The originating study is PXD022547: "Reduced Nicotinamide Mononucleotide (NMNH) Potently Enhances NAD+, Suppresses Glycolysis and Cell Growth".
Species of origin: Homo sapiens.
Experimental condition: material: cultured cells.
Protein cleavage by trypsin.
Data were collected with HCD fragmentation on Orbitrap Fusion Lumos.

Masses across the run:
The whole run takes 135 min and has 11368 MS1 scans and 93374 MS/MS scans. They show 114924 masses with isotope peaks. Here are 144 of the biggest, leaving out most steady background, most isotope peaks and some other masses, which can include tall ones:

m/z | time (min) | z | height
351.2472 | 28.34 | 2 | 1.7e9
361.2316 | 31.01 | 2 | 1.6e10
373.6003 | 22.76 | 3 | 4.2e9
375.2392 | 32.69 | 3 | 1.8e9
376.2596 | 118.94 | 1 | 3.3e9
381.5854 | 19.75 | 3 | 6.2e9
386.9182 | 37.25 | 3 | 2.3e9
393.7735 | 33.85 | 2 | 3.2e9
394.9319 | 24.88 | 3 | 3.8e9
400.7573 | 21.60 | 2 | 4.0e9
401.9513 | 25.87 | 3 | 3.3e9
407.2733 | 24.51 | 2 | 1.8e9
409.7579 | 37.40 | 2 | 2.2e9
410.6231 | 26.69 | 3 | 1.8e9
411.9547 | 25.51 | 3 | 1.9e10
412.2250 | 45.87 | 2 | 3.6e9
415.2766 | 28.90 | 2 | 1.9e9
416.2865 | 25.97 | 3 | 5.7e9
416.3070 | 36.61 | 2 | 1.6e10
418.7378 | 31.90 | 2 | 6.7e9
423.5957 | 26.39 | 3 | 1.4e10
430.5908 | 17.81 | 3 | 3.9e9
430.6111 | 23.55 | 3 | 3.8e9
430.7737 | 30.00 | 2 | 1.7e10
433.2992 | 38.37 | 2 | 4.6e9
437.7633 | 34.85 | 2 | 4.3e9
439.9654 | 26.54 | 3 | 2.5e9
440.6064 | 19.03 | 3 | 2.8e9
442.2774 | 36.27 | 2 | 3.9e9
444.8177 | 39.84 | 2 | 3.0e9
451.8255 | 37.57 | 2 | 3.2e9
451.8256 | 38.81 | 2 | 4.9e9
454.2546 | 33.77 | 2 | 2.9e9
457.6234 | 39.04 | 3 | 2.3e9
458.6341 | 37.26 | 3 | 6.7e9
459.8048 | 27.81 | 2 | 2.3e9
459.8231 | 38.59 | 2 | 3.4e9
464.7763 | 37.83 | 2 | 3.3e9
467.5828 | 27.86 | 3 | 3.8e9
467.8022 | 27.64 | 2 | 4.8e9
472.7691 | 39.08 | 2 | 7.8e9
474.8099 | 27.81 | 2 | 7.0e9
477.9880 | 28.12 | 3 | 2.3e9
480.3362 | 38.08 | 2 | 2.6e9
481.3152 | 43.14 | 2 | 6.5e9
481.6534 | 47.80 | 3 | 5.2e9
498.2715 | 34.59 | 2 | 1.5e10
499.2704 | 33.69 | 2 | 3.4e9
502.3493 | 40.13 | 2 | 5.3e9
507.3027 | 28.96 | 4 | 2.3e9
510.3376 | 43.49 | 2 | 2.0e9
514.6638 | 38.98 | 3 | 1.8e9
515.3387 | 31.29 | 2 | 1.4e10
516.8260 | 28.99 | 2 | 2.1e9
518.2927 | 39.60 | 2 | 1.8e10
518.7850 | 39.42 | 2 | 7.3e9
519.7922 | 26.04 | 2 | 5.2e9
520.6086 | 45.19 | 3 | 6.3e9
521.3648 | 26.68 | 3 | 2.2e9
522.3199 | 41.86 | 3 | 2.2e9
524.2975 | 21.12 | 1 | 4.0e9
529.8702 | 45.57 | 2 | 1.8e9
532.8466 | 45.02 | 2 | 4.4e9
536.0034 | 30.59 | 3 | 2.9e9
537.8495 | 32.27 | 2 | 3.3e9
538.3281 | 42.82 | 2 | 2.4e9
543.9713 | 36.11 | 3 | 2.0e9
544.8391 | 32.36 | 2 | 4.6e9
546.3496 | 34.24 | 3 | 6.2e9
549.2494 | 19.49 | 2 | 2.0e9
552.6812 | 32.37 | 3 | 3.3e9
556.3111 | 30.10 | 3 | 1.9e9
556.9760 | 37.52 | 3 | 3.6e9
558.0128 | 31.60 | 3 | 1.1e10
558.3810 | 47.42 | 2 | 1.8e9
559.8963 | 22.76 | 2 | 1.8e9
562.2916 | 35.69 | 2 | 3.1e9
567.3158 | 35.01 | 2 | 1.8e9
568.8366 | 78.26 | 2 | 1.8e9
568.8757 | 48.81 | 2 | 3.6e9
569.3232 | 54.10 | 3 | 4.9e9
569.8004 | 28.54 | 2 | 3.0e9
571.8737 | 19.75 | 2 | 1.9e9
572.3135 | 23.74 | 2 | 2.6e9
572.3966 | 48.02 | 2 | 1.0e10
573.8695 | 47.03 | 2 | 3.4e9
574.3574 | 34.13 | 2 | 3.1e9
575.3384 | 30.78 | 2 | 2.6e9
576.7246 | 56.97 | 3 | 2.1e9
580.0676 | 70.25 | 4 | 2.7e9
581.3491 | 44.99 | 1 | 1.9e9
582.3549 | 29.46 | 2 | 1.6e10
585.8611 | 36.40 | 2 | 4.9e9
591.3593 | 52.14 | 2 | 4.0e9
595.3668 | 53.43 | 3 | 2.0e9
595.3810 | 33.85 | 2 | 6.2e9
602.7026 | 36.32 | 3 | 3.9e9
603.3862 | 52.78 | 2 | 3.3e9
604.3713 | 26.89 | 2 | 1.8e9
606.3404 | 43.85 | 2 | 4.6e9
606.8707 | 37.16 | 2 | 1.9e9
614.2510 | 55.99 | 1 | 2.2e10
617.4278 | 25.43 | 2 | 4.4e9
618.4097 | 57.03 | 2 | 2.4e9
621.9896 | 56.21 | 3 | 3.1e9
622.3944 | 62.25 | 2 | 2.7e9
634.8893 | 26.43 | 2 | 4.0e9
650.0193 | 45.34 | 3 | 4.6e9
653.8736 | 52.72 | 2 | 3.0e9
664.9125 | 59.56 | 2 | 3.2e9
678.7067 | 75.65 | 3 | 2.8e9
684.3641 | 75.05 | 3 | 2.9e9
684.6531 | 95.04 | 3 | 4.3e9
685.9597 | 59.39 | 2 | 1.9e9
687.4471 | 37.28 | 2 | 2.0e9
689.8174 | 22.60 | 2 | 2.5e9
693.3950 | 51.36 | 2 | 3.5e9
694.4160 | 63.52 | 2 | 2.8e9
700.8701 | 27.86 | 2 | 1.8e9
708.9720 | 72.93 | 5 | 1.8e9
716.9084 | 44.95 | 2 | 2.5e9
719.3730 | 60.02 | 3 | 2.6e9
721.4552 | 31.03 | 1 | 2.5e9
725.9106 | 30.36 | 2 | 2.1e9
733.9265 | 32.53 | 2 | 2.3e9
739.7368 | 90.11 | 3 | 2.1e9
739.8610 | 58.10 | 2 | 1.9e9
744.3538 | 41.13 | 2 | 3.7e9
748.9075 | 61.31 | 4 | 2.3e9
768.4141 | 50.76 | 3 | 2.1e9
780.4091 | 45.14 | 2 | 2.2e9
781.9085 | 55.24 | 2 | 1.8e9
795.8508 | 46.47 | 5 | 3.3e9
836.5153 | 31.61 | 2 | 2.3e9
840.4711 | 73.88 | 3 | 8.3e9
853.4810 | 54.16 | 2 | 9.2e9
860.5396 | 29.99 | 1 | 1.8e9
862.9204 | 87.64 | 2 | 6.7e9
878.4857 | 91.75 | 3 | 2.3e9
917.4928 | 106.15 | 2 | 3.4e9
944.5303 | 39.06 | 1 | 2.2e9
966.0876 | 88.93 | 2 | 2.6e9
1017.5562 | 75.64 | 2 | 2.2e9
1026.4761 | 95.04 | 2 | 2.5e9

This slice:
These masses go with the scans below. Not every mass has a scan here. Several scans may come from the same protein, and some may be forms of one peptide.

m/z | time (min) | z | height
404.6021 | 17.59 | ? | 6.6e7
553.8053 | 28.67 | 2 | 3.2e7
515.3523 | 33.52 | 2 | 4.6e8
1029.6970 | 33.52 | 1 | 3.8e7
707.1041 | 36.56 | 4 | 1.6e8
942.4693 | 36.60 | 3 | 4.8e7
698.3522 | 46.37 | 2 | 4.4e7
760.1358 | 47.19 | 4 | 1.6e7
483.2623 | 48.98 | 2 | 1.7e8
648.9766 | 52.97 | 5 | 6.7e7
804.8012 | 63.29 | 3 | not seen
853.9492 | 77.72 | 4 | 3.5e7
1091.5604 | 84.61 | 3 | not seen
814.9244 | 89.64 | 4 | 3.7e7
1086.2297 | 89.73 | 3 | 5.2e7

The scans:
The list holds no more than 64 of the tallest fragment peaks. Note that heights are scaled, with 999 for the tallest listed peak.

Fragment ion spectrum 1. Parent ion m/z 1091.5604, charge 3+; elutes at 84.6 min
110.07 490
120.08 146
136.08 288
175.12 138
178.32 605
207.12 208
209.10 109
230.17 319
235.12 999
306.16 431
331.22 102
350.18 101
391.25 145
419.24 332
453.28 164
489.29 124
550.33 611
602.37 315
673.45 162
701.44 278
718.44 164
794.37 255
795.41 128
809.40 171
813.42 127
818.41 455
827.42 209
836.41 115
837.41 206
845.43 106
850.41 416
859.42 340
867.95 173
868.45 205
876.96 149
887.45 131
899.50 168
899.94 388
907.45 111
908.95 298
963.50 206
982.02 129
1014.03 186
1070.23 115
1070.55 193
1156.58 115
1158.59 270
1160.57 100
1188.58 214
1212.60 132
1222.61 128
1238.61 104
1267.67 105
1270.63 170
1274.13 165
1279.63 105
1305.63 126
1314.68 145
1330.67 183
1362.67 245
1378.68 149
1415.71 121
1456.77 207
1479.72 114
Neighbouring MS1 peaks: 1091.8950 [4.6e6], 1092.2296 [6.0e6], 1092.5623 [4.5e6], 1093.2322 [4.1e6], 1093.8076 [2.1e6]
Explained peaks: Imm-H 110.07, Imm-Y 136.08, tag ion 230.17, int. PHA 306.16, b1 331.22, int. ALPH 419.24, y4 453.28, b3 489.29, y5 550.33, b4 602.37, a5 673.45, b5 701.44, b15-H2O(2+) 850.41, b15(2+) 859.42, b7-CH4SO 899.50, b16-H2O(2+) 899.94, b16(2+) 908.95, b7 963.50, b18(2+) 1014.03, p-CH4SO(3+) 1070.23, b10-CH4SO 1158.59, b21(2+) 1188.58, b23(2+) 1305.63, b12-CH4SO 1314.68, b12 1378.68, y13 1456.77, b13 1479.72
Suggested sequence: (tmt)-TTGIVM(ox)DSGDGVTHTVPIYEGYALPHAIL
Confidence: 0.99
Source protein: Actin, cytoplasmic 2 (ACTG1, P63261) (or a close relative)

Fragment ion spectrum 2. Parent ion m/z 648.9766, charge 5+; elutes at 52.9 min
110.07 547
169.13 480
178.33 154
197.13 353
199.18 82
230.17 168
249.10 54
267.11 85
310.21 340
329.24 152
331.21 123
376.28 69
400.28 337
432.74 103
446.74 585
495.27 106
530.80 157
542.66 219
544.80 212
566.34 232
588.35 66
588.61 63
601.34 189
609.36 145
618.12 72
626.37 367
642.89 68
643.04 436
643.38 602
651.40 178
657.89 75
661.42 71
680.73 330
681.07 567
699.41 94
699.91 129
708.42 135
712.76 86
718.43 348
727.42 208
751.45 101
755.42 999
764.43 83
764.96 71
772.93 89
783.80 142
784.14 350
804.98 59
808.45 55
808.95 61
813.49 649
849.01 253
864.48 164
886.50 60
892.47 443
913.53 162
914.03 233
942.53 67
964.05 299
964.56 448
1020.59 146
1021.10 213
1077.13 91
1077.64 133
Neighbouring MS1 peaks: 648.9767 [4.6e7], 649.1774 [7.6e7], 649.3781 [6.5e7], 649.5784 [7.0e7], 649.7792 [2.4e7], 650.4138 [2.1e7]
Explained peaks: Imm-H 110.07, int. PV-CO 169.13, int. PV 197.13, tag ion 230.17, int. EH-H2O 249.10, int. EH 267.11, int. PVL 310.21, b1 329.24, y3(2+) 331.21, y1 376.28, b2 400.28, b6(2+) 446.74, b7(2+) 495.27, y10(3+) 542.66, b8(2+) 544.80, y11(3+) 566.34, b9(2+) 601.34, y12(3+) 609.36, b4 626.37, y7-NH3(2+) 642.89, y13(3+) 643.04, y13(3+) M+1 643.38, y7(2+) 651.40, b10(2+) 657.89, y3 661.42, y14(3+) 680.73, y14(3+) M+1 681.07, b11-H2O(2+) 699.41, y8-NH3(2+) 699.91, y15(3+) 718.43, a5 727.42, y16(3+) 751.45, b5 755.42, y9(2+) 764.96, b12(2+) 772.93, y17(3+) 783.80, y17(3+) M+1 784.14, y10-NH3(2+) 804.98, b13(2+) 808.45, b13(2+) M+1 808.95, y10(2+) 813.49, y11(2+) 849.01, a6 864.48, b6 892.47, y13(2+) 964.05, y13(2+) M+1 964.56, y14(2+) 1020.59, y14(2+) M+1 1021.10, y15(2+) 1077.13, y15(2+) M+1 1077.64
Suggested sequence: (tmt)-VAPEEHPVLLTEAPLNPK(tmt)AN(deam)REK(tmt)
Confidence: 0.98
Source protein: Actin, cytoplasmic 2 (ACTG1, P63261) (or a close relative)

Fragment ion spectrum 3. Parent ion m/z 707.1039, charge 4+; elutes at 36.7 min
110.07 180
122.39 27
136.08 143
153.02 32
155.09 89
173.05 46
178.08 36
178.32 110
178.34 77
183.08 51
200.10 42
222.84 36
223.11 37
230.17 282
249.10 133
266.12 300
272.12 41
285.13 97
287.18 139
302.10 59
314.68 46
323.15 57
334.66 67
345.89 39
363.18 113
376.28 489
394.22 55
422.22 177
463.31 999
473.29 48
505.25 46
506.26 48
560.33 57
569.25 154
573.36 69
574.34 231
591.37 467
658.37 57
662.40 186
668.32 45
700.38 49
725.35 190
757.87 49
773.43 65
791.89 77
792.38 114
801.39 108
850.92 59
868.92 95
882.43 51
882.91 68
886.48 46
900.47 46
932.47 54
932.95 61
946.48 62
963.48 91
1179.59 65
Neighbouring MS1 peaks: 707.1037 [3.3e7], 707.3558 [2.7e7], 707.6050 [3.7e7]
Explained peaks: Imm-H 110.07, Imm-Y 136.08, int. GD 173.05, int. AQ 200.10, tag ion 230.17, b2-NH3 249.10, b2 266.12, int. VGD 272.12, b5(2+) 285.13, y3-H2O(2+) 287.18, int. GDE 302.10, b3 323.15, b6(2+) 334.66, b7(2+) 363.18, y1 376.28, a4 394.22, b4 422.22, y2 463.31, int. K(tmt)D 473.29, b12(3+) 505.25, b5 569.25, y3-H2O 573.36, y3-NH3 574.34, y3 591.37, int. GQK(tmt)D 658.37, y4 662.40, b6 668.32, b7 725.35, y5-H2O 773.43, b13-H2O(2+) 791.89, b13-NH3(2+) 792.38, b14(2+) 882.43, y7-NH3 946.48
Suggested sequence: HQGVM(ox)VGMGQK(tmt)DSYVGDEAQSK(tmt)
Confidence: 0.99
Source protein: Actin, cytoplasmic 2 (ACTG1, P63261) (or a close relative)

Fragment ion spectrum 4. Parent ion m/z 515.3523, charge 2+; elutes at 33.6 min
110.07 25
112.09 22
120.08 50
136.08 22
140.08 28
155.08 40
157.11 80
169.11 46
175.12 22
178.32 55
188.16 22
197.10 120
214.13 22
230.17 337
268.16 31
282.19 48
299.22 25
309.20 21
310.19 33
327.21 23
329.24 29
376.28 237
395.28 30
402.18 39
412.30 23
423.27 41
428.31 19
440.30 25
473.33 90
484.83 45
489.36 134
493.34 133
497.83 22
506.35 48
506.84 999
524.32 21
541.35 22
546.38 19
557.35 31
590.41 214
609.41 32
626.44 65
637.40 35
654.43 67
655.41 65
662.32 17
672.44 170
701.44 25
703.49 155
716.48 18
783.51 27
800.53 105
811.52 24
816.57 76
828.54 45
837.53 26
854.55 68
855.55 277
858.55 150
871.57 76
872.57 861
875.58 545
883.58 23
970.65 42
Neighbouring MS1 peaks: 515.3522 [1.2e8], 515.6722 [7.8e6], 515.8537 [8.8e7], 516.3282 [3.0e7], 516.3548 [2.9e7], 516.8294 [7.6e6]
Explained peaks: Imm-R-NH3 112.09, b2-NH3 197.10, b2 214.13, tag ion 230.17, a3 299.22, b3-H2O 309.20, b3-NH3 310.19, b3 327.21, y1 376.28, a4 412.30, b4-NH3 423.27, b4 440.30, y2 489.36, p-H2O(2+) 506.35, p-NH3(2+) 506.84, b5-NH3 524.32, b5 541.35, y3 590.41, a6 626.44, b6-NH3 637.40, b6 654.43, y4 703.49, y5 816.57
Suggested sequence: RGILTLK(tmt)
Confidence: 0.98
Source protein: Actin, cytoplasmic 2 (ACTG1, P63261) (or a close relative)

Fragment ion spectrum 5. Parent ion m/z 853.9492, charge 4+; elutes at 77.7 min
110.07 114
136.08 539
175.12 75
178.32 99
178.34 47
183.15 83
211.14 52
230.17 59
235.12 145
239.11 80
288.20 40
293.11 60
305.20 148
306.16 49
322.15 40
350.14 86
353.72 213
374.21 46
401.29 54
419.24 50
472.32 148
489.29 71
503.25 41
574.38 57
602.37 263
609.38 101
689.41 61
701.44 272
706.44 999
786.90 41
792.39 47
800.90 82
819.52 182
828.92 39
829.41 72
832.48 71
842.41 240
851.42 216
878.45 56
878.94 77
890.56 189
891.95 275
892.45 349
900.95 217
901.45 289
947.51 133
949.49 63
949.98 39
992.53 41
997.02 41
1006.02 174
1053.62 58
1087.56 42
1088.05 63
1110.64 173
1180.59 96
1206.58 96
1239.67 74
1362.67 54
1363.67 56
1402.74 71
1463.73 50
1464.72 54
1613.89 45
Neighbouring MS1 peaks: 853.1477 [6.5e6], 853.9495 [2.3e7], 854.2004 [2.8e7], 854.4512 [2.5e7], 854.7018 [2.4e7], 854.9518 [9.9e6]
Relative to scan 1, the neutral mass is about 140.11 Da heavier. The peaks in common include that scan's b3, b4 and b5.
Explained peaks: Imm-H 110.07, Imm-Y 136.08, y1 175.12, int. PI-CO 183.15, int. PI 211.14, tag ion 230.17, int. PH 235.12, int. TH 239.11, y2 288.20, int. YE 293.11, y5(2+) 305.20, int. PHA 306.16, int. YEG 350.14, y6(2+) 353.72, int. PIY 374.21, y3 401.29, int. ALPH 419.24, y4 472.32, b3 489.29, int. PIYE 503.25, a4 574.38, b4 602.37, y5 609.38, y6-NH3 689.41, b5 701.44, y6 706.44, b14(2+) 800.90, y7 819.52, b6 832.48, b15-H2O(2+) 842.41, b15(2+) 851.42, y8 890.56, b16-H2O(2+) 891.95, b16-H2O(2+) M+1 892.45, b16(2+) 900.95, b16(2+) M+1 901.45, b7 947.51, b18-H2O(2+) 997.02, b18(2+) 1006.02, y9 1053.62, b19(2+) 1087.56, b19(2+) M+1 1088.05, y10 1110.64, b21(2+) 1180.59, b10 1206.58, b12 1362.67, b12 M+1 1363.67, y12 1402.74, b13 1463.73, b13 M+1 1464.72
Suggested sequence: (tmt)-TTGIVMDSGDGVTHTVPIYEGYALPHAILR
Confidence: 0.99
Source protein: Actin, cytoplasmic 2 (ACTG1, P63261) (or a close relative)

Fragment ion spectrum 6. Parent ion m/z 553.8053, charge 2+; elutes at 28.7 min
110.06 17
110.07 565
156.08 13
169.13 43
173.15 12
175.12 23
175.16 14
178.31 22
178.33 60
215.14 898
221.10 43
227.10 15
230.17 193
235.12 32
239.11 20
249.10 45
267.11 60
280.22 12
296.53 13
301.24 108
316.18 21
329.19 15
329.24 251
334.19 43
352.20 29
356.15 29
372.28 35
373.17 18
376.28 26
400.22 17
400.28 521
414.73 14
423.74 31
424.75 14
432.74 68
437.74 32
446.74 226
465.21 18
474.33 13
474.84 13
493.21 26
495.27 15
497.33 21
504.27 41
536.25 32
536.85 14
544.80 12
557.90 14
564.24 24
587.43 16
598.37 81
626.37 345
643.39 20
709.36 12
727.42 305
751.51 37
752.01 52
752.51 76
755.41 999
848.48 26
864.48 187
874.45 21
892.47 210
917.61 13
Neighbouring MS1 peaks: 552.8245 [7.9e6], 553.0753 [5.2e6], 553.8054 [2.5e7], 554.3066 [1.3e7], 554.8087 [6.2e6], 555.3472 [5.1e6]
Against scan 2, this peptide measures about 2134.25 Da lighter. Shared peaks include scan 2's b1, b2, b4, b5, b6, b6(2+) and b7(2+).
Explained peaks: Imm-H 110.07, y2 215.14, int. PE 227.10, tag ion 230.17, int. HP 235.12, int. EH-CO 239.11, int. EH-H2O 249.10, int. EH 267.11, a1 301.24, b1 329.24, y3-H2O 334.19, y3 352.20, int. PEE 356.15, a2 372.28, b2 400.28, b6-H2O(2+) 437.74, b6(2+) 446.74, int. PEEH 493.21, b7(2+) 495.27, b3 497.33, p-H2O(2+) 544.80, a4 598.37, b4 626.37, a5 727.42, b5 755.41, a6 864.48, b6 892.47
Suggested sequence: (tmt)-VAPEEHPV
Confidence: 0.99
Source protein: Actin, cytoplasmic 2 (ACTG1, P63261) (or a close relative)

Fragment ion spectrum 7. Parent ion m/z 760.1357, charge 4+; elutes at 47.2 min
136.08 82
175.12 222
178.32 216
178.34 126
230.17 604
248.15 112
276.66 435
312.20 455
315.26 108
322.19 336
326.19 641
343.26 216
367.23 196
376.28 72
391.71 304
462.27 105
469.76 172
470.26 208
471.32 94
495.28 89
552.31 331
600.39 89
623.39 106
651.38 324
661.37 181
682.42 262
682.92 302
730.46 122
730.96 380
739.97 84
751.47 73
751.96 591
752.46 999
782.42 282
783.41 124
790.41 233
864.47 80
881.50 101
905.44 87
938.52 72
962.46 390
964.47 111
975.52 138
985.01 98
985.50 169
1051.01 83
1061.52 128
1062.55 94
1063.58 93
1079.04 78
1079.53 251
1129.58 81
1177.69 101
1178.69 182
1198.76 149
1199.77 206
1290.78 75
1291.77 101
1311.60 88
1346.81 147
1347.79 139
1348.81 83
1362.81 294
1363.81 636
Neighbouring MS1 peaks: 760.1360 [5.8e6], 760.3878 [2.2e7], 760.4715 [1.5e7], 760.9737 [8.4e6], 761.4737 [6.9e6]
Explained peaks: Imm-Y 136.08, y1 175.12, tag ion 230.17, b2(2+) 248.15, b3(2+) 276.66, b4(2+) 326.19, b1 367.23, b5(2+) 391.71, y3 462.27, b7(2+) 469.76, b2 495.28, b3 552.31, a4 623.39, b4 651.38, y5 661.37, b5 782.42, y6 790.41, b6-NH3 864.47, b6 881.50, y7 905.44, b7 938.52, y8 962.46, y15(2+) 985.01, y9 1061.52, y17(2+) 1079.04, y11 1311.60
Suggested sequence: (tmt)-HQGVMVGMGQK(tmt)DSYVGDEAQSK(lac)R
Confidence: 0.75
Source protein: Actin, cytoplasmic 2 (ACTG1, P63261) (or a close relative), if the peptide is right

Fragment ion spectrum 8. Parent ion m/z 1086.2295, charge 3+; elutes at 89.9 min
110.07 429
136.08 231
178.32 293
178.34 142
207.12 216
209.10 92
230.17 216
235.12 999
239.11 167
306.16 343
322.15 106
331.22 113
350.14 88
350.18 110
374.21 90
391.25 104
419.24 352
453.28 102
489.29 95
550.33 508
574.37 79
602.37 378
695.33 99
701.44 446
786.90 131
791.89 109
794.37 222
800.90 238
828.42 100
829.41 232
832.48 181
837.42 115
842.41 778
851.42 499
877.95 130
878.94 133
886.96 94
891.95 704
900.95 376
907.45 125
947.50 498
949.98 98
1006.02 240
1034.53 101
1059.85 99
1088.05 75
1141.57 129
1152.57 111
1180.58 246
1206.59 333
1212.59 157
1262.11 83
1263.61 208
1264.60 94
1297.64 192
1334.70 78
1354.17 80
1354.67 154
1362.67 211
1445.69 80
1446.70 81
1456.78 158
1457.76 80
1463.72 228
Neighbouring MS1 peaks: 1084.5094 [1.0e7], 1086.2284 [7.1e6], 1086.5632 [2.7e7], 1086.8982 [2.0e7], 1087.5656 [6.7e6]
Relative to scan 1, this peptide measures about 15.99 Da lighter. Shared peaks include that scan's b1, b3, b4, b5, y4, y5 and y13. Moved by the same mass, divided by the ion's charge: that scan's b7 to 947.50, b12 to 1362.67, b13 to 1463.72, b15(2+) to 851.42, b16(2+) to 900.95.
Explained peaks: Imm-H 110.07, Imm-Y 136.08, int. PH-CO 207.12, int. HA 209.10, tag ion 230.17, int. PH 235.12, int. TH 239.11, int. PHA 306.16, b1 331.22, int. YEG 350.14, int. PIY 374.21, int. ALPH 419.24, y4 453.28, b3 489.29, y5 550.33, a4 574.37, b4 602.37, b5 701.44, b14-H2O(2+) 791.89, b14(2+) 800.90, b6 832.48, b15-H2O(2+) 842.41, b15(2+) 851.42, b16-H2O(2+) 891.95, b16(2+) 900.95, b7 947.50, b18(2+) 1006.02, b8 1034.53, b21(2+) 1180.58, b10 1206.59, b22(2+) 1262.11, b11 1263.61, b23(2+) 1297.64, b24(2+) 1354.17, b24(2+) M+1 1354.67, b12 1362.67, y13 1456.78, b13 1463.72
Suggested sequence: (tmt)-TTGIVMDSGDGVTHTVPIYEGYALPHAIL
Confidence: 0.99
Source protein: Actin, cytoplasmic 2 (ACTG1, P63261) (or a close relative)

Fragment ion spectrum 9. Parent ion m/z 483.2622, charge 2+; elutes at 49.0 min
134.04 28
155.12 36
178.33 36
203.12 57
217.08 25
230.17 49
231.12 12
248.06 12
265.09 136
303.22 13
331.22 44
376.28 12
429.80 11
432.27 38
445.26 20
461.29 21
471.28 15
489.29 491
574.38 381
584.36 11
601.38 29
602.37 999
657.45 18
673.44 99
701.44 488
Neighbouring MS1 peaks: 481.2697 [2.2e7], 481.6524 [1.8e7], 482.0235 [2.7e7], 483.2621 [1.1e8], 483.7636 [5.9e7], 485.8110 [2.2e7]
Relative to scan 8, this peptide measures about 2291.16 Da lighter. Shared peaks include scan 8's b1, b3, b4 and b5.
Explained peaks: y1 134.04, int. VM-CO 203.12, tag ion 230.17, int. VM 231.12, y2 265.09, a1 303.22, b1 331.22, b2 432.27, a3 461.29, b3-H2O 471.28, b3 489.29, a4 574.38, b4-H2O 584.36, b4 602.37, a5 673.44, b5 701.44
Suggested sequence: (tmt)-TTGIVMD
Confidence: 0.99
Source protein: Actin, cytoplasmic 2 (ACTG1, P63261) (or a close relative)

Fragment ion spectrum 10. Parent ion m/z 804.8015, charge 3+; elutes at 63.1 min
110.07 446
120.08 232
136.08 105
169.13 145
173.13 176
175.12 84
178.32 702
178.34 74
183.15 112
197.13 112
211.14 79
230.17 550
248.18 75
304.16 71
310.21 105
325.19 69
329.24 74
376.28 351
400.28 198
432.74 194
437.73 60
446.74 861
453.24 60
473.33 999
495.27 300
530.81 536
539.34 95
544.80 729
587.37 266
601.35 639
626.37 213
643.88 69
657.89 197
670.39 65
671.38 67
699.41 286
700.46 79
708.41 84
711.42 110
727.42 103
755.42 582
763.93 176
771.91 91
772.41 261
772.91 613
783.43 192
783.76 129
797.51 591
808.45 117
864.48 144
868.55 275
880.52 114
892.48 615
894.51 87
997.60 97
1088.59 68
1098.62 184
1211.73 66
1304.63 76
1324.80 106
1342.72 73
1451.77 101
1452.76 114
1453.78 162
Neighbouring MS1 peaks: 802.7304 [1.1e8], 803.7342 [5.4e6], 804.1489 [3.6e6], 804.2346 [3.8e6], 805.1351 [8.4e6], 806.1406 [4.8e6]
Compared with scan 6, the neutral mass is about 1305.79 Da heavier. Shared peaks include that scan's b1, b2, b4, b5, b6, b6(2+) and b7(2+).
Explained peaks: Imm-H 110.07, int. PV-CO 169.13, int. PL-CO 183.15, int. PV 197.13, int. PL 211.14, tag ion 230.17, int. PVL 310.21, int. PLN 325.19, b1 329.24, y1 376.28, b2 400.28, b6-H2O(2+) 437.73, b6(2+) 446.74, y2 473.33, b7(2+) 495.27, b8(2+) 544.80, b9(2+) 601.35, b4 626.37, b10(2+) 657.89, b11-H2O(2+) 699.41, y4 700.46, b11(2+) 708.41, a5 727.42, b5 755.42, b12-H2O(2+) 763.93, y5 797.51, b13(2+) 808.45, a6 864.48, y6 868.55, b6 892.48, y7 997.60, b8 1088.59, y10 1324.80
Suggested sequence: (tmt)-VAPEEHPVLLTEAPLNPK(tmt)
Confidence: 0.99
Source protein: Actin, cytoplasmic 2 (ACTG1, P63261) (or a close relative)

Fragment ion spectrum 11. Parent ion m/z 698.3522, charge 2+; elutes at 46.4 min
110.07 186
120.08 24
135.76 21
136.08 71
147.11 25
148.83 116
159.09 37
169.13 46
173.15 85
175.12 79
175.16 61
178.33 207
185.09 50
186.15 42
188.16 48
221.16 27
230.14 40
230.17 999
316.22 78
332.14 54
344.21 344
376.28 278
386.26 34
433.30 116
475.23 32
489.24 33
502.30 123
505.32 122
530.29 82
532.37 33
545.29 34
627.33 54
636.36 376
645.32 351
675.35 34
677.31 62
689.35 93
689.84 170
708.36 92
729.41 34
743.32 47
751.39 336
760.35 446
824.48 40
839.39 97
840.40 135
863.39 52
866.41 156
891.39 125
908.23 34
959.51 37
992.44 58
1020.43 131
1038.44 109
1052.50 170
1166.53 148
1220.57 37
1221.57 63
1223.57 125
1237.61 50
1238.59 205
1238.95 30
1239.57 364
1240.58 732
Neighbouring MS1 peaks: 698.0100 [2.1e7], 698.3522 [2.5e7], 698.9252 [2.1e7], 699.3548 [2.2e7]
Explained peaks: Imm-W 159.09, tag ion 230.17, a1 316.22, b1 344.21, y1 376.28, a2 502.30, y2 505.32, b2 530.29, y3 636.36, b3 645.32, p-H2O(2+) 689.35, p-NH3(2+) 689.84, b4-NH3 743.32, y4 751.39, b4 760.35, a5 863.39, y5 866.41, b5 891.39, b6 1020.43, y6 1052.50
Suggested sequence: (tmt)-NWDDMEK(tmt)
Confidence: 0.99
Source protein: Actin, cytoplasmic 2 (ACTG1, P63261) (or a close relative)

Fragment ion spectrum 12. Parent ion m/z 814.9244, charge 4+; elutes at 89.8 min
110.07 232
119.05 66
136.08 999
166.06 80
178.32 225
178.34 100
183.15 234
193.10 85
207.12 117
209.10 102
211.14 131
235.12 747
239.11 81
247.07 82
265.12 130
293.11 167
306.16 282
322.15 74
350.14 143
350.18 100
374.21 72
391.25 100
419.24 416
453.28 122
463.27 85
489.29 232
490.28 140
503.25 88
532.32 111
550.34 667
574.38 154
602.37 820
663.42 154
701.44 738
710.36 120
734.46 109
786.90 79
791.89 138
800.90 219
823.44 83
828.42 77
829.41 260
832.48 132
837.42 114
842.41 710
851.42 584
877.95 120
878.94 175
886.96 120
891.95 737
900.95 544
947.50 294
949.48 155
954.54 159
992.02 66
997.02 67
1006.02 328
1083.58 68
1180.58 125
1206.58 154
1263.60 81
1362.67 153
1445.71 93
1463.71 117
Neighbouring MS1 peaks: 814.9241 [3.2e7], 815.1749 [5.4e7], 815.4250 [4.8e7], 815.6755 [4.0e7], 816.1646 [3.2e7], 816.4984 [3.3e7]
The same neutral mass as scan 8, in a different charge state and at about the same time. The peaks in common include that scan's b13, b14(2+), b15(2+), b16(2+), b18(2+), b21(2+), y4 and y5.
Explained peaks: Imm-H 110.07, Imm-Y 136.08, int. PI-CO 183.15, int. PH-CO 207.12, int. HA 209.10, int. PI 211.14, int. PH 235.12, int. TH 239.11, int. MD 247.07, int. YE-CO 265.12, int. YE 293.11, int. PHA 306.16, int. YEG 350.14, int. PIY 374.21, int. ALPH 419.24, y4 453.28, b3 489.29, int. PIYE 503.25, y5 550.34, a4 574.38, b4 602.37, y6 663.42, b5 701.44, y7 734.46, b14-H2O(2+) 791.89, b14(2+) 800.90, b6 832.48, b15-H2O(2+) 842.41, b15(2+) 851.42, b16-H2O(2+) 891.95, b16(2+) 900.95, b7 947.50, b17(2+) 949.48, y9 954.54, b18-H2O(2+) 997.02, b18(2+) 1006.02, y10 1083.58, b21(2+) 1180.58, b10 1206.58, b11 1263.60, b12 1362.67, b13-H2O 1445.71, b13 1463.71
Suggested sequence: (tmt)-TTGIVMDSGDGVTHTVPIYEGYALPHAIL
Confidence: 0.99
Source protein: Actin, cytoplasmic 2 (ACTG1, P63261) (or a close relative)

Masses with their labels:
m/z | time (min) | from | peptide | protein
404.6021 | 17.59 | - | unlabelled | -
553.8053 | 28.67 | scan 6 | (tmt)-VAPEEHPV | ACTG1 (or a close relative)
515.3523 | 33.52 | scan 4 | RGILTLK(tmt) | ACTG1 (or a close relative)
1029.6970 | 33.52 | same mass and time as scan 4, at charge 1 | RGILTLK(tmt) | ACTG1 (or a close relative)
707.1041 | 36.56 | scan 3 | HQGVM(ox)VGMGQK(tmt)DSYVGDEAQSK(tmt) | ACTG1 (or a close relative)
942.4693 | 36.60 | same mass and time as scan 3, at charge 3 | HQGVM(ox)VGMGQK(tmt)DSYVGDEAQSK(tmt) | ACTG1 (or a close relative)
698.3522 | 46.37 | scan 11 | (tmt)-NWDDMEK(tmt) | ACTG1 (or a close relative)
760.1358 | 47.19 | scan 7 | (tmt)-HQGVMVGMGQK(tmt)DSYVGDEAQSK(lac)R (uncertain) | ACTG1 (or a close relative), if the peptide is right
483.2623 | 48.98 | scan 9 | (tmt)-TTGIVMD | ACTG1 (or a close relative)
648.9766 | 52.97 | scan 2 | (tmt)-VAPEEHPVLLTEAPLNPK(tmt)AN(deam)REK(tmt) | ACTG1 (or a close relative)
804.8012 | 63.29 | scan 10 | (tmt)-VAPEEHPVLLTEAPLNPK(tmt) | ACTG1 (or a close relative)
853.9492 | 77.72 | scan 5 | (tmt)-TTGIVMDSGDGVTHTVPIYEGYALPHAILR | ACTG1 (or a close relative)
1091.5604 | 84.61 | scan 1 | (tmt)-TTGIVM(ox)DSGDGVTHTVPIYEGYALPHAIL | ACTG1 (or a close relative)
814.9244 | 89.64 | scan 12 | (tmt)-TTGIVMDSGDGVTHTVPIYEGYALPHAIL | ACTG1 (or a close relative)
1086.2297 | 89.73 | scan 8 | (tmt)-TTGIVMDSGDGVTHTVPIYEGYALPHAIL | ACTG1 (or a close relative)

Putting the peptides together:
- Scans 1, 2, 3, 4, 5, 6, 8, 9, 10, 11 and 12: 9 peptides of Actin, cytoplasmic 2 (ACTG1, P63261). These scans cover residues 40-68, 78-84, 96-118 and 148-177 of its 375 residues. Each could also come from a close relative. Scan 7 may belong here too.